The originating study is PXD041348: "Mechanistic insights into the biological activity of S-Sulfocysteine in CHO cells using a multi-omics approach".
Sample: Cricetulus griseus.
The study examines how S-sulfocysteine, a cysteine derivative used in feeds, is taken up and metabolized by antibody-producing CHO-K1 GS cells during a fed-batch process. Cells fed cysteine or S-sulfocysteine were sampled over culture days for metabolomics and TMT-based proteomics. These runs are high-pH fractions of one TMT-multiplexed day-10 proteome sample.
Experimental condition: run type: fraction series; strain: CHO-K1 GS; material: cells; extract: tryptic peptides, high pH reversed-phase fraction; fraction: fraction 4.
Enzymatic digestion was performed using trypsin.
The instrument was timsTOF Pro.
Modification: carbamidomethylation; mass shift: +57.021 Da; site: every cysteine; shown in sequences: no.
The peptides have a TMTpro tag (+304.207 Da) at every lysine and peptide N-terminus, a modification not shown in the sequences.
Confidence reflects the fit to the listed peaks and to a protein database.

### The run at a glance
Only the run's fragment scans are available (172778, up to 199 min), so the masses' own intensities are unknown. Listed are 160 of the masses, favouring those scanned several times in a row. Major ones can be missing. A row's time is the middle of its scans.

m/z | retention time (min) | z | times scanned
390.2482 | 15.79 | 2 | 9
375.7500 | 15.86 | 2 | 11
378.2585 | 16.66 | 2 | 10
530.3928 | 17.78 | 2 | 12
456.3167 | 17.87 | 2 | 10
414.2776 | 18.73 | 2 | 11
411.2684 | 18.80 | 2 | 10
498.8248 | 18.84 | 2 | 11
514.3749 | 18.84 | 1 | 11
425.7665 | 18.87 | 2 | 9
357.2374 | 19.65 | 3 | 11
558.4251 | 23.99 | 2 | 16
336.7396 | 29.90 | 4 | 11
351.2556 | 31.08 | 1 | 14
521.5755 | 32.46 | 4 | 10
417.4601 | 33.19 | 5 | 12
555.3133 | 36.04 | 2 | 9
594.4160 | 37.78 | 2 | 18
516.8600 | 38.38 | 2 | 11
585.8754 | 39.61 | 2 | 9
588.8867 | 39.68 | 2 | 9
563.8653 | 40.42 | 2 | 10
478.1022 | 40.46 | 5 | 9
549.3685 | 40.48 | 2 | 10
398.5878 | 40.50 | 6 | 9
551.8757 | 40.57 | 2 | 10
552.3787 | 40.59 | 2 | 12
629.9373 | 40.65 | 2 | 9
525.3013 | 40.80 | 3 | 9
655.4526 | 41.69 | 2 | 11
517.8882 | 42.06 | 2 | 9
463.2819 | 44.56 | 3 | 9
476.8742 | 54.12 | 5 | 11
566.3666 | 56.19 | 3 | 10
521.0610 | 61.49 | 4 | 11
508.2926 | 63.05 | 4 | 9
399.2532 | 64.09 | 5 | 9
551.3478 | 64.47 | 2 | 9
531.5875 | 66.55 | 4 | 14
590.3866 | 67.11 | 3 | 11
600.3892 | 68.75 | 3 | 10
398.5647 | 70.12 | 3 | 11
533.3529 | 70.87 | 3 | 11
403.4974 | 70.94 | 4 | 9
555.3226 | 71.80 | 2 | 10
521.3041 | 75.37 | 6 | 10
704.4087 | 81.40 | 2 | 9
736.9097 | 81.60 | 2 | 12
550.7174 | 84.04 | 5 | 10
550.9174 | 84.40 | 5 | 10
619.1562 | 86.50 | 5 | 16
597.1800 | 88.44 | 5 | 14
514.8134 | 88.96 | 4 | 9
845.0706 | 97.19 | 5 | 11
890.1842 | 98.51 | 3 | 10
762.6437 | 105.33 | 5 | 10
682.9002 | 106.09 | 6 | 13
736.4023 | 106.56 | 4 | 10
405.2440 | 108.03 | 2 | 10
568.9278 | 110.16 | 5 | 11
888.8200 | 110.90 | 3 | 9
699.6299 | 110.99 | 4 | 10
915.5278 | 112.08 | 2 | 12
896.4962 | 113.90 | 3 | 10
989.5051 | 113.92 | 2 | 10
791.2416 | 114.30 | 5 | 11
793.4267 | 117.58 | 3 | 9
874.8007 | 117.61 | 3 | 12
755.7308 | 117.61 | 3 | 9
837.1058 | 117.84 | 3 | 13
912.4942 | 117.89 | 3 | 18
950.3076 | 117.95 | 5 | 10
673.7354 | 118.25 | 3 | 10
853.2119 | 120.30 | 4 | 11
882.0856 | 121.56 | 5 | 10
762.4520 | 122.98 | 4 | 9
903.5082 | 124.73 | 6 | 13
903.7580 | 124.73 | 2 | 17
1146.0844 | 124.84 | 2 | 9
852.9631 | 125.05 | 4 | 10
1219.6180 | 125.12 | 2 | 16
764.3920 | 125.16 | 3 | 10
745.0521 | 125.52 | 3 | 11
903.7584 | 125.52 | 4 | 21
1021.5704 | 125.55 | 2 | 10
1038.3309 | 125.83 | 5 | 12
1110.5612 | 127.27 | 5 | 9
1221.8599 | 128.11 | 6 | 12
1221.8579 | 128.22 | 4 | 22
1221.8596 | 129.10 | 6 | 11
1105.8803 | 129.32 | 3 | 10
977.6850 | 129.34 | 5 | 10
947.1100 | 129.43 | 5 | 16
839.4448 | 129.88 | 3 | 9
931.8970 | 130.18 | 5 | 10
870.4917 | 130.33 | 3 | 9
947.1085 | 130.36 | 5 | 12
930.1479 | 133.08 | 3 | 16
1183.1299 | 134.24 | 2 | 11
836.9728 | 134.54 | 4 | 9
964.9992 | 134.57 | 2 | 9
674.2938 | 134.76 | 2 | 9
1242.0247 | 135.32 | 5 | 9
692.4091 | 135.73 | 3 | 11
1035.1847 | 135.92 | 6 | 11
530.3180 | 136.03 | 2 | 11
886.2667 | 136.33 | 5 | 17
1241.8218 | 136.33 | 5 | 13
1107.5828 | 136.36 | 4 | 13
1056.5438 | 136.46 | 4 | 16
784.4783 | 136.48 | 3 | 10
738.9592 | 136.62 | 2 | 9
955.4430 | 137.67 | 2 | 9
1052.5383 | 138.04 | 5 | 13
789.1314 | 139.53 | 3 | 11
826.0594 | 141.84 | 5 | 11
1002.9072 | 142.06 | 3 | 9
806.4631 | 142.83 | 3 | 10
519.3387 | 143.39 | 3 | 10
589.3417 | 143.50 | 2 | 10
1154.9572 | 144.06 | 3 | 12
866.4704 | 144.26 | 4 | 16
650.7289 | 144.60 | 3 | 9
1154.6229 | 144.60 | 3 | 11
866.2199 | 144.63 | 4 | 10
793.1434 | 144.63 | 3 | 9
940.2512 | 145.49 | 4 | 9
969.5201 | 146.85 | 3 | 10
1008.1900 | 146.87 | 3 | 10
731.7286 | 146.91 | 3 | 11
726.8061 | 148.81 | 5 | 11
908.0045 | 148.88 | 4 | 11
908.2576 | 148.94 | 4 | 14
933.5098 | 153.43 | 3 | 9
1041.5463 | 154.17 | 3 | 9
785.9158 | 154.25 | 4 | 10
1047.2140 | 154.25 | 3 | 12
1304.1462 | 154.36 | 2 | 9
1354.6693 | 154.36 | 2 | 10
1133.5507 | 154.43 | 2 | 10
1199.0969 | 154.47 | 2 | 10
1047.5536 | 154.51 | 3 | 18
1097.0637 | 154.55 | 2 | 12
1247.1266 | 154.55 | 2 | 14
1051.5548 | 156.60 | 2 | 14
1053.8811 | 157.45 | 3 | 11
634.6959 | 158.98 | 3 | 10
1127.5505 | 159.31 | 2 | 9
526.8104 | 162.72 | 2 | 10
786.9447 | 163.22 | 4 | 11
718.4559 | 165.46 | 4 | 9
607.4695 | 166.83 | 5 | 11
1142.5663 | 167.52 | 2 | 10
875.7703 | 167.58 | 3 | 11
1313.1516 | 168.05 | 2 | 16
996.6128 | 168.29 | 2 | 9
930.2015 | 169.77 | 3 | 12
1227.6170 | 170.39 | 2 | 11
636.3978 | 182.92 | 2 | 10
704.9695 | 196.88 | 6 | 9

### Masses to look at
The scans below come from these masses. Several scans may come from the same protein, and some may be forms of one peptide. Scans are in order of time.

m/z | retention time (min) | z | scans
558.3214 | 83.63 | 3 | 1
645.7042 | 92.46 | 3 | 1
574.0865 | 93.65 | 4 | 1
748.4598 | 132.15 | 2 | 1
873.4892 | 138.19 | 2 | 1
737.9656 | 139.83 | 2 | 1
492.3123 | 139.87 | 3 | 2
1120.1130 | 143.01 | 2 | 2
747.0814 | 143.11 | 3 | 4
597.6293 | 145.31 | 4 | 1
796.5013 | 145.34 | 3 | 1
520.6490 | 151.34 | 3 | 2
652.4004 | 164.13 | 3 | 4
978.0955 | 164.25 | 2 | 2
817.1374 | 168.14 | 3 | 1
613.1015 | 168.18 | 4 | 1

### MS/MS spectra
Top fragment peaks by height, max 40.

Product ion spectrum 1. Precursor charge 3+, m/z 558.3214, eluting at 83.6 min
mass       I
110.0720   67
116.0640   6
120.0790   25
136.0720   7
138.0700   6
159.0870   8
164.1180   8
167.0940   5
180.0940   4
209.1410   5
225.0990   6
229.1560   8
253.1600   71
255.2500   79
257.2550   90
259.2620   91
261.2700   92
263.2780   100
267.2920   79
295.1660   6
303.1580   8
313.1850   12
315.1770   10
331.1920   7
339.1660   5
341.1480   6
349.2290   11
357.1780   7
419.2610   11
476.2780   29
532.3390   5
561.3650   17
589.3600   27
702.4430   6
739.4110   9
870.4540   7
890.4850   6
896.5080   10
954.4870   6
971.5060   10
Likeliest peptide: NGLITMQSHVIR
Certainty: 0.99
Source protein: General transcription factor III C 1 (Gtf3c1, A0A8C2LGB1)
Peak assignments: 110.0720 [immonium H], 419.2610 [b1], 476.2780 [b2], 561.3650 [a3], 589.3600 [b3], 702.4430 [b4], 739.4110 [y6], 870.4540 [y7], 954.4870 [y8-NH3], 971.5060 [y8]

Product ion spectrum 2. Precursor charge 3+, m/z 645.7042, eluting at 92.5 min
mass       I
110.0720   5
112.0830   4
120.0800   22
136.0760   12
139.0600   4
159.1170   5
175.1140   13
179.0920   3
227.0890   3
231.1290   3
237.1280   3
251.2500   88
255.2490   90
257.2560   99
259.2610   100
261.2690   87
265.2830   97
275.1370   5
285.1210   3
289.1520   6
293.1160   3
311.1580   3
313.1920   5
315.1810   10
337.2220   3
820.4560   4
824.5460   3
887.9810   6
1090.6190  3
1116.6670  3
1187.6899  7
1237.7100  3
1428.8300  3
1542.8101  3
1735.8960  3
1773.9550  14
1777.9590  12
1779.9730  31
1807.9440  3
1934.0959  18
Likeliest peptide: SKYEALQNFAR
Certainty: 0.90
Source protein: Transcription factor MafG (Mafg, A0A9J7JNS4)
Peak assignments: 120.0800 [immonium F], 136.0760 [immonium Y], 824.5460 [b2], 1116.6670 [b4], 1187.6899 [b5], 1428.8300 [b7]

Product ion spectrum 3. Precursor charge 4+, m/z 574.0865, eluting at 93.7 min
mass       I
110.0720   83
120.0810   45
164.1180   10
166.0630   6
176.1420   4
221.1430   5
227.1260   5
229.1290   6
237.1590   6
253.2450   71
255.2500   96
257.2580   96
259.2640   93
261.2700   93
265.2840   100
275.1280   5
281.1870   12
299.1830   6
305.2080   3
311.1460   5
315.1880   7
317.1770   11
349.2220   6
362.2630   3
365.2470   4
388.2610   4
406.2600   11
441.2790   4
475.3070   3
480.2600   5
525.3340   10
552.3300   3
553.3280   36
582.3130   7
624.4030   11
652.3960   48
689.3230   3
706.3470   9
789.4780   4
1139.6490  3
Likeliest peptide: TFVHVVPAKPEGTFR
Certainty: 0.90
Source protein: Large ribosomal subunit protein bL27m (A0A8C2MLB9)
Peak assignments: 110.0720 [immonium H], 120.0810 [immonium F], 406.2600 [b1], 525.3340 [a2], 553.3280 [b2], 624.4030 [a3], 652.3960 [b3], 689.3230 [y6-NH3], 706.3470 [y6]

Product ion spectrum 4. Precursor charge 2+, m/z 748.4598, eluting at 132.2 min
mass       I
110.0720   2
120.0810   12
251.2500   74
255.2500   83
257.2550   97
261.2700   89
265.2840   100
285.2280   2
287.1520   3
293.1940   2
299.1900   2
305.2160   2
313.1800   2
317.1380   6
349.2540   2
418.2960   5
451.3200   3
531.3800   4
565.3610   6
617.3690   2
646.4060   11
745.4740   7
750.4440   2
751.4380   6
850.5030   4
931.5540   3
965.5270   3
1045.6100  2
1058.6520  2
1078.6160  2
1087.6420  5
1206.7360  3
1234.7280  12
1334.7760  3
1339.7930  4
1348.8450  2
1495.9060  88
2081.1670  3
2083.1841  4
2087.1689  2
Likeliest peptide: LLDVWNK
Certainty: 0.90
Source protein: peptidylprolyl isomerase (Fkbp10, G3HLV1)
Peak assignments: 418.2960 [b1], 451.3200 [y1], 531.3800 [b2], 565.3610 [y2], 646.4060 [b3], 745.4740 [b4], 751.4380 [y3], 850.5030 [y4], 931.5540 [b5], 965.5270 [y5], 1078.6160 [y6], 1495.9060 [precursor]

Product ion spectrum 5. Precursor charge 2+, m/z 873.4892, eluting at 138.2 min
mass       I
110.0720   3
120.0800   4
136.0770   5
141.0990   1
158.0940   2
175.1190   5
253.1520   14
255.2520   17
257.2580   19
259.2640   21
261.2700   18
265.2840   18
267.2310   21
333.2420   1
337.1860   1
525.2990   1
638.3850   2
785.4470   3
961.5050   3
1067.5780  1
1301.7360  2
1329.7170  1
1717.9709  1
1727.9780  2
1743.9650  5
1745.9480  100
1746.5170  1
Likeliest peptide: YGLFPANYVELR
Certainty: 0.90
Source protein: Src substrate cortactin (Cttn, G3HQ69)
Peak assignments: 120.0800 [immonium F], 136.0770 [immonium Y], 158.0940 [y1-NH3], 175.1190 [y1], 525.2990 [b2], 638.3850 [b3], 785.4470 [b4], 961.5050 [y8], 1067.5780 [b7], 1329.7170 [b9], 1745.9480 [precursor]

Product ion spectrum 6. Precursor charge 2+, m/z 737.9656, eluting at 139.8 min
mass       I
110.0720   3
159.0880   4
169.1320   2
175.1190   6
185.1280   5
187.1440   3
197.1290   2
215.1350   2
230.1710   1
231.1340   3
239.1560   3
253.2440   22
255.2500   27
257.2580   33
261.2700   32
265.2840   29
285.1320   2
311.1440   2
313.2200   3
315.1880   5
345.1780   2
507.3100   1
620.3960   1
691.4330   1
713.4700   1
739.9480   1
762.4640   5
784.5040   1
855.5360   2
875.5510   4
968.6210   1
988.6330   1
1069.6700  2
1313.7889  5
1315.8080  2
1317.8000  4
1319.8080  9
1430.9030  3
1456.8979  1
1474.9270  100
Likeliest peptide: TTLAAIIVGVGR
Certainty: 0.90
Source protein: peptidylprolyl isomerase (Fkbp10, G3HLV1)
Peak assignments: 175.1190 [y1], 507.3100 [b2], 620.3960 [b3], 691.4330 [b4], 713.4700 [y7], 762.4640 [b5], 784.5040 [y8], 855.5360 [y9], 875.5510 [b6], 968.6210 [y10], 988.6330 [b7], 1069.6700 [y11], 1474.9270 [precursor]

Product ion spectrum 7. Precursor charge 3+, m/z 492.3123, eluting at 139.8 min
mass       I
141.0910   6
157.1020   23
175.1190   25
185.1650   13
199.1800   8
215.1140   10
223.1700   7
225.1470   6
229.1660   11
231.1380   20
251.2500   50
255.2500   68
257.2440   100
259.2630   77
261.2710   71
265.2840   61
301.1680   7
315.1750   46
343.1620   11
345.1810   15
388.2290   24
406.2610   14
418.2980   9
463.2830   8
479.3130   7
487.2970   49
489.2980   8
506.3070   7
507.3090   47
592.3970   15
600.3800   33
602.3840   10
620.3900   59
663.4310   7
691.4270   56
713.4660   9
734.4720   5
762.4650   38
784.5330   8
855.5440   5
Same neutral mass as scan 6, in a different charge state and at about the same time. The peaks in common include that scan's b2, b3, b4, b5, y1, y7 and y9.
Likeliest peptide: TTLAAIIVGVGR
Certainty: 0.99
Source protein: peptidylprolyl isomerase (Fkbp10, G3HLV1)
Peak assignments: 175.1190 [y1], 215.1140 [y2-NH3], 388.2290 [y4], 406.2610 [b1], 479.3130 [a2], 487.2970 [y5], 489.2980 [b2-H2O], 507.3090 [b2], 592.3970 [a3], 600.3800 [y6], 602.3840 [b3-H2O], 620.3900 [b3], 663.4310 [a4], 691.4270 [b4], 713.4660 [y7], 734.4720 [a5], 762.4650 [b5], 855.5440 [y9]

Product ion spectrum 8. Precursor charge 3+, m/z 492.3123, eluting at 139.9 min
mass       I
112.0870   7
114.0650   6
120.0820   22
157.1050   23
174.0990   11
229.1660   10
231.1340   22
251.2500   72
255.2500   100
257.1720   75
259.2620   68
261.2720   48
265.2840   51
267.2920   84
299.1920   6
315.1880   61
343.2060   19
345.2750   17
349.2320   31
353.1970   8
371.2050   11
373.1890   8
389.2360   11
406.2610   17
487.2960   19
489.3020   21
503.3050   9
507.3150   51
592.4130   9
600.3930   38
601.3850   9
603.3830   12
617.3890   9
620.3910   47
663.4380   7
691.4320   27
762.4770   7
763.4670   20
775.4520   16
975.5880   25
Same precursor as scan 7 and at about the same time. Shared peaks include that scan's b1, b2, b3, b4, b5, y5 and y6.
Likeliest peptide: TTLAAIIVGVGR
Certainty: 0.99
Source protein: peptidylprolyl isomerase (Fkbp10, G3HLV1)
Peak assignments: 112.0870 [immonium R-NH3], 371.2050 [y4-NH3], 406.2610 [b1], 487.2960 [y5], 489.3020 [b2-H2O], 507.3150 [b2], 600.3930 [y6], 620.3910 [b3], 663.4380 [a4], 691.4320 [b4], 762.4770 [b5]

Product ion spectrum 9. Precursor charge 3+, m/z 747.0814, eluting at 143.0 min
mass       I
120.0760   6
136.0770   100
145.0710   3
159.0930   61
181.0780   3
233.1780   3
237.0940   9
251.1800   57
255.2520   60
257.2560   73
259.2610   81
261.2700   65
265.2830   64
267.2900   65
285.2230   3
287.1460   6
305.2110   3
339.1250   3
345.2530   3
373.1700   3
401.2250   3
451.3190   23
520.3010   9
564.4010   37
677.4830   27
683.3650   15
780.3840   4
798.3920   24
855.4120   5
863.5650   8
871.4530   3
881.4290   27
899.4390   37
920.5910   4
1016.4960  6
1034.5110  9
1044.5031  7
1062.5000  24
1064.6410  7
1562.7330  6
Likeliest peptide: GGTYDTYIGSGWLIK
Certainty: 0.99
Source protein: peptidylprolyl isomerase (Fkbp10, G3HLV1)
Peak assignments: 136.0770 [immonium Y], 159.0930 [immonium W], 305.2110 [whole tag], 451.3190 [y1], 520.3010 [b3], 564.4010 [y2], 677.4830 [y3], 683.3650 [b4], 780.3840 [b5-H2O], 798.3920 [b5], 863.5650 [y4], 881.4290 [b6-H2O], 899.4390 [b6], 920.5910 [y5], 1034.5110 [a7], 1044.5031 [b7-H2O], 1062.5000 [b7], 1064.6410 [y7], 1562.7330 [b12]

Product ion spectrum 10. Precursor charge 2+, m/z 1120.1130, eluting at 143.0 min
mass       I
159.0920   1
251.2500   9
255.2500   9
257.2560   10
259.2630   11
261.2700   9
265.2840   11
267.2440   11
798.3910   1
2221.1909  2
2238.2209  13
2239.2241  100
Likeliest peptide: GGTYDTYIGSGWLIK
Certainty: 0.60
Source protein: peptidylprolyl isomerase (Fkbp10, G3HLV1), if the peptide is right
Peak assignments: 159.0920 [immonium W], 798.3910 [b5], 2239.2241 [precursor]

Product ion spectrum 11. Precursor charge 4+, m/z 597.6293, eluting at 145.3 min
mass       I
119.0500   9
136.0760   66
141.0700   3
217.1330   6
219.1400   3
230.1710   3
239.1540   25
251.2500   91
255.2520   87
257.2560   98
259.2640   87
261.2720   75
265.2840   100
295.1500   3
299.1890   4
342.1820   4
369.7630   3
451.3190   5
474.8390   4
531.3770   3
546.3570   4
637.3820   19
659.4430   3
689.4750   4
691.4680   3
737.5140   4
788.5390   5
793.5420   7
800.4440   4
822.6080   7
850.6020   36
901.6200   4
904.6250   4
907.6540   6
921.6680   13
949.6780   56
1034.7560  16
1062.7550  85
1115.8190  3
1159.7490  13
Likeliest peptide: KIVIPPFLAYGEK
Certainty: 0.98
Source protein: peptidylprolyl isomerase (Fkbp10, G3HLV1)
Peak assignments: 136.0760 [immonium Y], 342.1820 [int(PPF)], 451.3190 [y1], 637.3820 [y3], 737.5140 [b1], 800.4440 [y4], 822.6080 [a2], 850.6020 [b2], 921.6680 [a3], 949.6780 [b3], 1034.7560 [a4], 1062.7550 [b4]

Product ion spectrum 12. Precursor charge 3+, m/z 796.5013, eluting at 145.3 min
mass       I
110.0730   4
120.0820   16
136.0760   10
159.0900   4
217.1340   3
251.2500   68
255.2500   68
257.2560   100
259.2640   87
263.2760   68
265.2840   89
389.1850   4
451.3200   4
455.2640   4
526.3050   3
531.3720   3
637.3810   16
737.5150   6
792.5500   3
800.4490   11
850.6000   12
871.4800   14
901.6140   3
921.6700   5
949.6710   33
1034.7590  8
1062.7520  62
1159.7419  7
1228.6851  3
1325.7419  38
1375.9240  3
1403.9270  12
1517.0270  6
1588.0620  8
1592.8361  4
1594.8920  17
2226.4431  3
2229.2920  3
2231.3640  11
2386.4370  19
The same neutral mass as scan 11, at another charge and at about the same time. Recurring here: scan 11's b1, b2, b3, b4, y1, y3 and y4.
Likeliest peptide: KIVIPPFLAYGEK
Certainty: 0.99
Source protein: peptidylprolyl isomerase (Fkbp10, G3HLV1)
Peak assignments: 120.0820 [immonium F], 136.0760 [immonium Y], 451.3200 [y1], 455.2640 [int(IPPF)], 526.3050 [int(PPFLA)], 637.3810 [y3], 737.5150 [b1], 800.4490 [y4], 850.6000 [b2], 871.4800 [y5], 921.6700 [a3], 949.6710 [b3], 1034.7590 [a4], 1062.7520 [b4], 1228.6851 [y8], 1325.7419 [y9], 1375.9240 [a7], 1403.9270 [b7], 1517.0270 [b8], 1588.0620 [b9]

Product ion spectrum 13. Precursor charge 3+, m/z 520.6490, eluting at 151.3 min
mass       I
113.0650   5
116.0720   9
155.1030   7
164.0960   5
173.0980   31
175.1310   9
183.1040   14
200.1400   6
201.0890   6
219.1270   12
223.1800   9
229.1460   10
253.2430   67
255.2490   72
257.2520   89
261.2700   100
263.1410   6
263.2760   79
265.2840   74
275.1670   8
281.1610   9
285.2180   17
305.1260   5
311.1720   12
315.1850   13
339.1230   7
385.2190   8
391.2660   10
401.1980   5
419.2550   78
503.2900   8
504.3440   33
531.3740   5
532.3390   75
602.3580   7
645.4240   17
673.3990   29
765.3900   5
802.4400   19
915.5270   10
Likeliest peptide: NLIIEAVTNLR
Certainty: 0.99
Source protein: General transcription factor III C 1 (Gtf3c1, A0A8C2LGB1)
Peak assignments: 385.2190 [y3-NH3], 391.2660 [a1], 419.2550 [b1], 503.2900 [y4], 504.3440 [a2], 532.3390 [b2], 602.3580 [y5], 645.4240 [b3], 673.3990 [y6], 802.4400 [y7], 915.5270 [y8]

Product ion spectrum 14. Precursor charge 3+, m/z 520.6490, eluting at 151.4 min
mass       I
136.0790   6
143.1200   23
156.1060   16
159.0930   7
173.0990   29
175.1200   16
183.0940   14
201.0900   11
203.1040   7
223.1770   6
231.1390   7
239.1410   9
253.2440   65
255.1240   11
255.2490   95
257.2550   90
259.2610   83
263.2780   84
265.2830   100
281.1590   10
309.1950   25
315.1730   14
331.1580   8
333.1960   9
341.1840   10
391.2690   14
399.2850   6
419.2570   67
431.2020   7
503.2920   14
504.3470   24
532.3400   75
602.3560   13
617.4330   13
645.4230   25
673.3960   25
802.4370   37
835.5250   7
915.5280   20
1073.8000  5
Same precursor as scan 13 and at about the same time. The peaks in common include scan 13's b1, b2, b3, y4, y5, y6, y7 and y8.
Likeliest peptide: NLIIEAVTNLR
Certainty: 0.99
Source protein: General transcription factor III C 1 (Gtf3c1, A0A8C2LGB1)
Peak assignments: 175.1200 [y1], 419.2570 [b1], 503.2920 [y4], 504.3470 [a2], 532.3400 [b2], 602.3560 [y5], 617.4330 [a3], 645.4230 [b3], 673.3960 [y6], 802.4370 [y7], 915.5280 [y8]

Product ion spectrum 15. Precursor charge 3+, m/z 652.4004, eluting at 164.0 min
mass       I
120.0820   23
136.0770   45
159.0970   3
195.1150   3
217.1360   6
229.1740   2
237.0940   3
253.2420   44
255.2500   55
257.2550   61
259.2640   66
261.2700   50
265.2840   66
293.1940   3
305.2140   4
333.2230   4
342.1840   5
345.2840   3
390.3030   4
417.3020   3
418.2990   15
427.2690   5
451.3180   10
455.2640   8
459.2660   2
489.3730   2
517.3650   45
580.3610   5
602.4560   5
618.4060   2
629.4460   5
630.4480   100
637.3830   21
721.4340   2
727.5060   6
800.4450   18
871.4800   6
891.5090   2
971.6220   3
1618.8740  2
Compared with scan 12, this peptide measures about 432.30 Da lighter. The peaks in common include that scan's y1, y3, y4 and y5. Moved by the same mass: that scan's b2 to 418.2990 (b1 here), b3 to 517.3650 (b2 here), b4 to 630.4480 (b3 here), b7 to 971.6220 (b6 here).
Likeliest peptide: IVIPPFLAYGEK
Certainty: 0.99
Source protein: peptidylprolyl isomerase (Fkbp10, G3HLV1)
Peak assignments: 120.0820 [immonium F], 136.0770 [immonium Y], 305.2140 [whole tag], 390.3030 [a1], 418.2990 [b1], 451.3180 [y1], 455.2640 [int(IPPF)], 489.3730 [a2], 517.3650 [b2], 580.3610 [y2], 602.4560 [a3], 630.4480 [b3], 637.3830 [y3], 727.5060 [b4], 800.4450 [y4], 871.4800 [y5], 971.6220 [b6]

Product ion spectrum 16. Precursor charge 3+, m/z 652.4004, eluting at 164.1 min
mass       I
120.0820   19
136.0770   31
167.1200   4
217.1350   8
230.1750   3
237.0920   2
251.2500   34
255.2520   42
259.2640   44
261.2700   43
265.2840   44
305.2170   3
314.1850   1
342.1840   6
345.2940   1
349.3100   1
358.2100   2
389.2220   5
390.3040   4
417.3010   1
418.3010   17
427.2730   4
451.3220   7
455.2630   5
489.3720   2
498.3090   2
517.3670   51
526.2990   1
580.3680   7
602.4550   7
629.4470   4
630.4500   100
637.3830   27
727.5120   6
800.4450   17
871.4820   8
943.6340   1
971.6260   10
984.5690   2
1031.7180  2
The same precursor as scan 15 and at about the same time. Shared peaks include that scan's b3, b4, b6, y1, y2, y3, y4 and y5.
Likeliest peptide: IVIPPFLAYGEK
Certainty: 0.99
Source protein: peptidylprolyl isomerase (Fkbp10, G3HLV1)
Peak assignments: 120.0820 [immonium F], 136.0770 [immonium Y], 305.2170 [whole tag], 342.1840 [int(PPF)], 358.2100 [int(PFL)], 390.3040 [a1], 418.3010 [b1], 451.3220 [y1], 455.2630 [int(IPPF)], 489.3720 [a2], 517.3670 [b2], 526.2990 [int(PPFLA)], 580.3680 [y2], 602.4550 [a3], 630.4500 [b3], 637.3830 [y3], 727.5120 [b4], 800.4450 [y4], 871.4820 [y5], 943.6340 [a6], 971.6260 [b6], 984.5690 [y6]

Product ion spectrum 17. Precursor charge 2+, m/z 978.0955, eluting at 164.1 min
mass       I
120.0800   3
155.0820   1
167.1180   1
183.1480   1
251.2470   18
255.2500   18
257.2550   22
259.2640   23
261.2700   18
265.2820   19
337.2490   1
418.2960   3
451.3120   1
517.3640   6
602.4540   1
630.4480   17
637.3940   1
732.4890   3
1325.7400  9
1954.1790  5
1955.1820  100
The same neutral mass as scan 15, in a different charge state and at about the same time. Recurring here: scan 15's b1, b2, b3 and y1.
Likeliest peptide: IVIPPFLAYGEK
Certainty: 0.90
Source protein: peptidylprolyl isomerase (Fkbp10, G3HLV1)
Peak assignments: 120.0800 [immonium F], 418.2960 [b1], 451.3120 [y1], 517.3640 [b2], 602.4540 [a3], 630.4480 [b3], 1325.7400 [y9], 1955.1820 [precursor]

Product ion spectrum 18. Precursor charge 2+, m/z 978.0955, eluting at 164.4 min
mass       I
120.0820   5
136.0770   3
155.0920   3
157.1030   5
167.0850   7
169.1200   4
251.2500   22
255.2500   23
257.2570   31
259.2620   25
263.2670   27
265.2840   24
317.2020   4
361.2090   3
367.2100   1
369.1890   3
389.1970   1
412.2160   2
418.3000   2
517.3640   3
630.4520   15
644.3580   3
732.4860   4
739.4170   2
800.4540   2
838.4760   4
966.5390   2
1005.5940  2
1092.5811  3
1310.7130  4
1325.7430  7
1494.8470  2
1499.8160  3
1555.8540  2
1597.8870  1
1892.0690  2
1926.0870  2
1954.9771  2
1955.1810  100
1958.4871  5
Same precursor as scan 17 and at about the same time. Recurring here: that scan's b1, b2, b3 and y9.
Likeliest peptide: IVIPPFLAYGEK
Certainty: 0.90
Source protein: peptidylprolyl isomerase (Fkbp10, G3HLV1)
Peak assignments: 120.0820 [immonium F], 136.0770 [immonium Y], 418.3000 [b1], 517.3640 [b2], 630.4520 [b3], 800.4540 [y4], 1325.7430 [y9], 1955.1810 [precursor]

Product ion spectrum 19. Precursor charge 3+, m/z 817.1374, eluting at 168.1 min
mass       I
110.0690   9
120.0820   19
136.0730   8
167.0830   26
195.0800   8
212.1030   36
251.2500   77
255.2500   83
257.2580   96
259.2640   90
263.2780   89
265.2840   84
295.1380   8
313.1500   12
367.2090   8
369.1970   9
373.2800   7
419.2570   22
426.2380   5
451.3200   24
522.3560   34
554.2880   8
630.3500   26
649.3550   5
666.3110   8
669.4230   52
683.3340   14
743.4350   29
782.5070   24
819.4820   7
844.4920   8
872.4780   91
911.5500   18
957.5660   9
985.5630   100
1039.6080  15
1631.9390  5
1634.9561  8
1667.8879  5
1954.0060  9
Likeliest peptide: NPNLEIPNTLQELFAK
Certainty: 0.99
Source protein: General transcription factor III C 1 (Gtf3c1, A0A8C2LGB1)
Peak assignments: 120.0820 [immonium F], 295.1380 [int(PNT-H2O)], 313.1500 [int(PNT)], 419.2570 [b1], 451.3200 [y1], 522.3560 [y2], 554.2880 [int(PNTLQ)], 630.3500 [b3], 669.4230 [y3], 683.3340 [int(PNTLQE)], 743.4350 [b4], 782.5070 [y4], 872.4780 [b5], 911.5500 [y5], 957.5660 [a6], 985.5630 [b6], 1039.6080 [y6], 1667.8879 [b12]

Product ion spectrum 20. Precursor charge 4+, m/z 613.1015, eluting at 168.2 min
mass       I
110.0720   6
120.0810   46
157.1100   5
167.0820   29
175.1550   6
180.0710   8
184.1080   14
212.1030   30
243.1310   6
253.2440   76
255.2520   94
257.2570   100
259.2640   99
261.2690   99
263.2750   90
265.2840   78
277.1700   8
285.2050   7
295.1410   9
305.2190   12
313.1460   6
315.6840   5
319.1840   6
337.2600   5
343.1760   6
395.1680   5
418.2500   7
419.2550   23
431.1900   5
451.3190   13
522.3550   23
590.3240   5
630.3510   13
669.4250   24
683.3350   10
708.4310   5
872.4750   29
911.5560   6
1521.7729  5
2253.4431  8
Same neutral mass as scan 19, in a different charge state and at about the same time. Recurring here: scan 19's b1, b3, b5, y1, y2, y3 and y5.
Likeliest peptide: NPNLEIPNTLQELFAK
Certainty: 0.90
Source protein: General transcription factor III C 1 (Gtf3c1, A0A8C2LGB1)
Peak assignments: 120.0810 [immonium F], 419.2550 [b1], 451.3190 [y1], 522.3550 [y2], 630.3510 [b3], 669.4250 [y3], 872.4750 [b5], 911.5560 [y5]

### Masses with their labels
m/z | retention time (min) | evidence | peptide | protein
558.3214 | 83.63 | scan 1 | NGLITMQSHVIR | Gtf3c1
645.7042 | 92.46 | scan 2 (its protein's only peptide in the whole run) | SKYEALQNFAR | Mafg (rests on one peptide)
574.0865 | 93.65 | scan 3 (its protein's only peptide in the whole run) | TFVHVVPAKPEGTFR | Large ribosomal subunit protein bL27m (A0A8C2MLB9) (rests on one peptide)
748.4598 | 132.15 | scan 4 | LLDVWNK | Fkbp10
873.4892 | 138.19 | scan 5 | YGLFPANYVELR | Cttn
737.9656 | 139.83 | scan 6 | TTLAAIIVGVGR | Fkbp10
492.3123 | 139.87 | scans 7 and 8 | TTLAAIIVGVGR | Fkbp10
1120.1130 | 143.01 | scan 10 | GGTYDTYIGSGWLIK (uncertain) | Fkbp10, if the peptide is right
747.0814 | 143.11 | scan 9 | GGTYDTYIGSGWLIK | Fkbp10
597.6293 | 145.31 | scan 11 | KIVIPPFLAYGEK | Fkbp10
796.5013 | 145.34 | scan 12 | KIVIPPFLAYGEK | Fkbp10
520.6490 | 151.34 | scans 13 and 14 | NLIIEAVTNLR | Gtf3c1
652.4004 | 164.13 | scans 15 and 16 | IVIPPFLAYGEK | Fkbp10
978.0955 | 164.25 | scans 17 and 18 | IVIPPFLAYGEK | Fkbp10
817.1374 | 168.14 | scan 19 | NPNLEIPNTLQELFAK | Gtf3c1
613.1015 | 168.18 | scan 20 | NPNLEIPNTLQELFAK | Gtf3c1

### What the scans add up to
- Scans 1, 13, 14, 19 and 20: 3 peptides of General transcription factor III C 1 (Gtf3c1, A0A8C2LGB1). These scans cover residues 219-230, 620-630 and 1379-1394 of its 2106 residues.
- Scans 4, 6, 7, 8, 9, 11, 12, 15, 16, 17 and 18: 5 peptides of peptidylprolyl isomerase (Fkbp10, G3HLV1). These scans cover residues 85-96, 145-151, 197-211 and 227-239 of its 581 residues. Scan 10 may belong here too.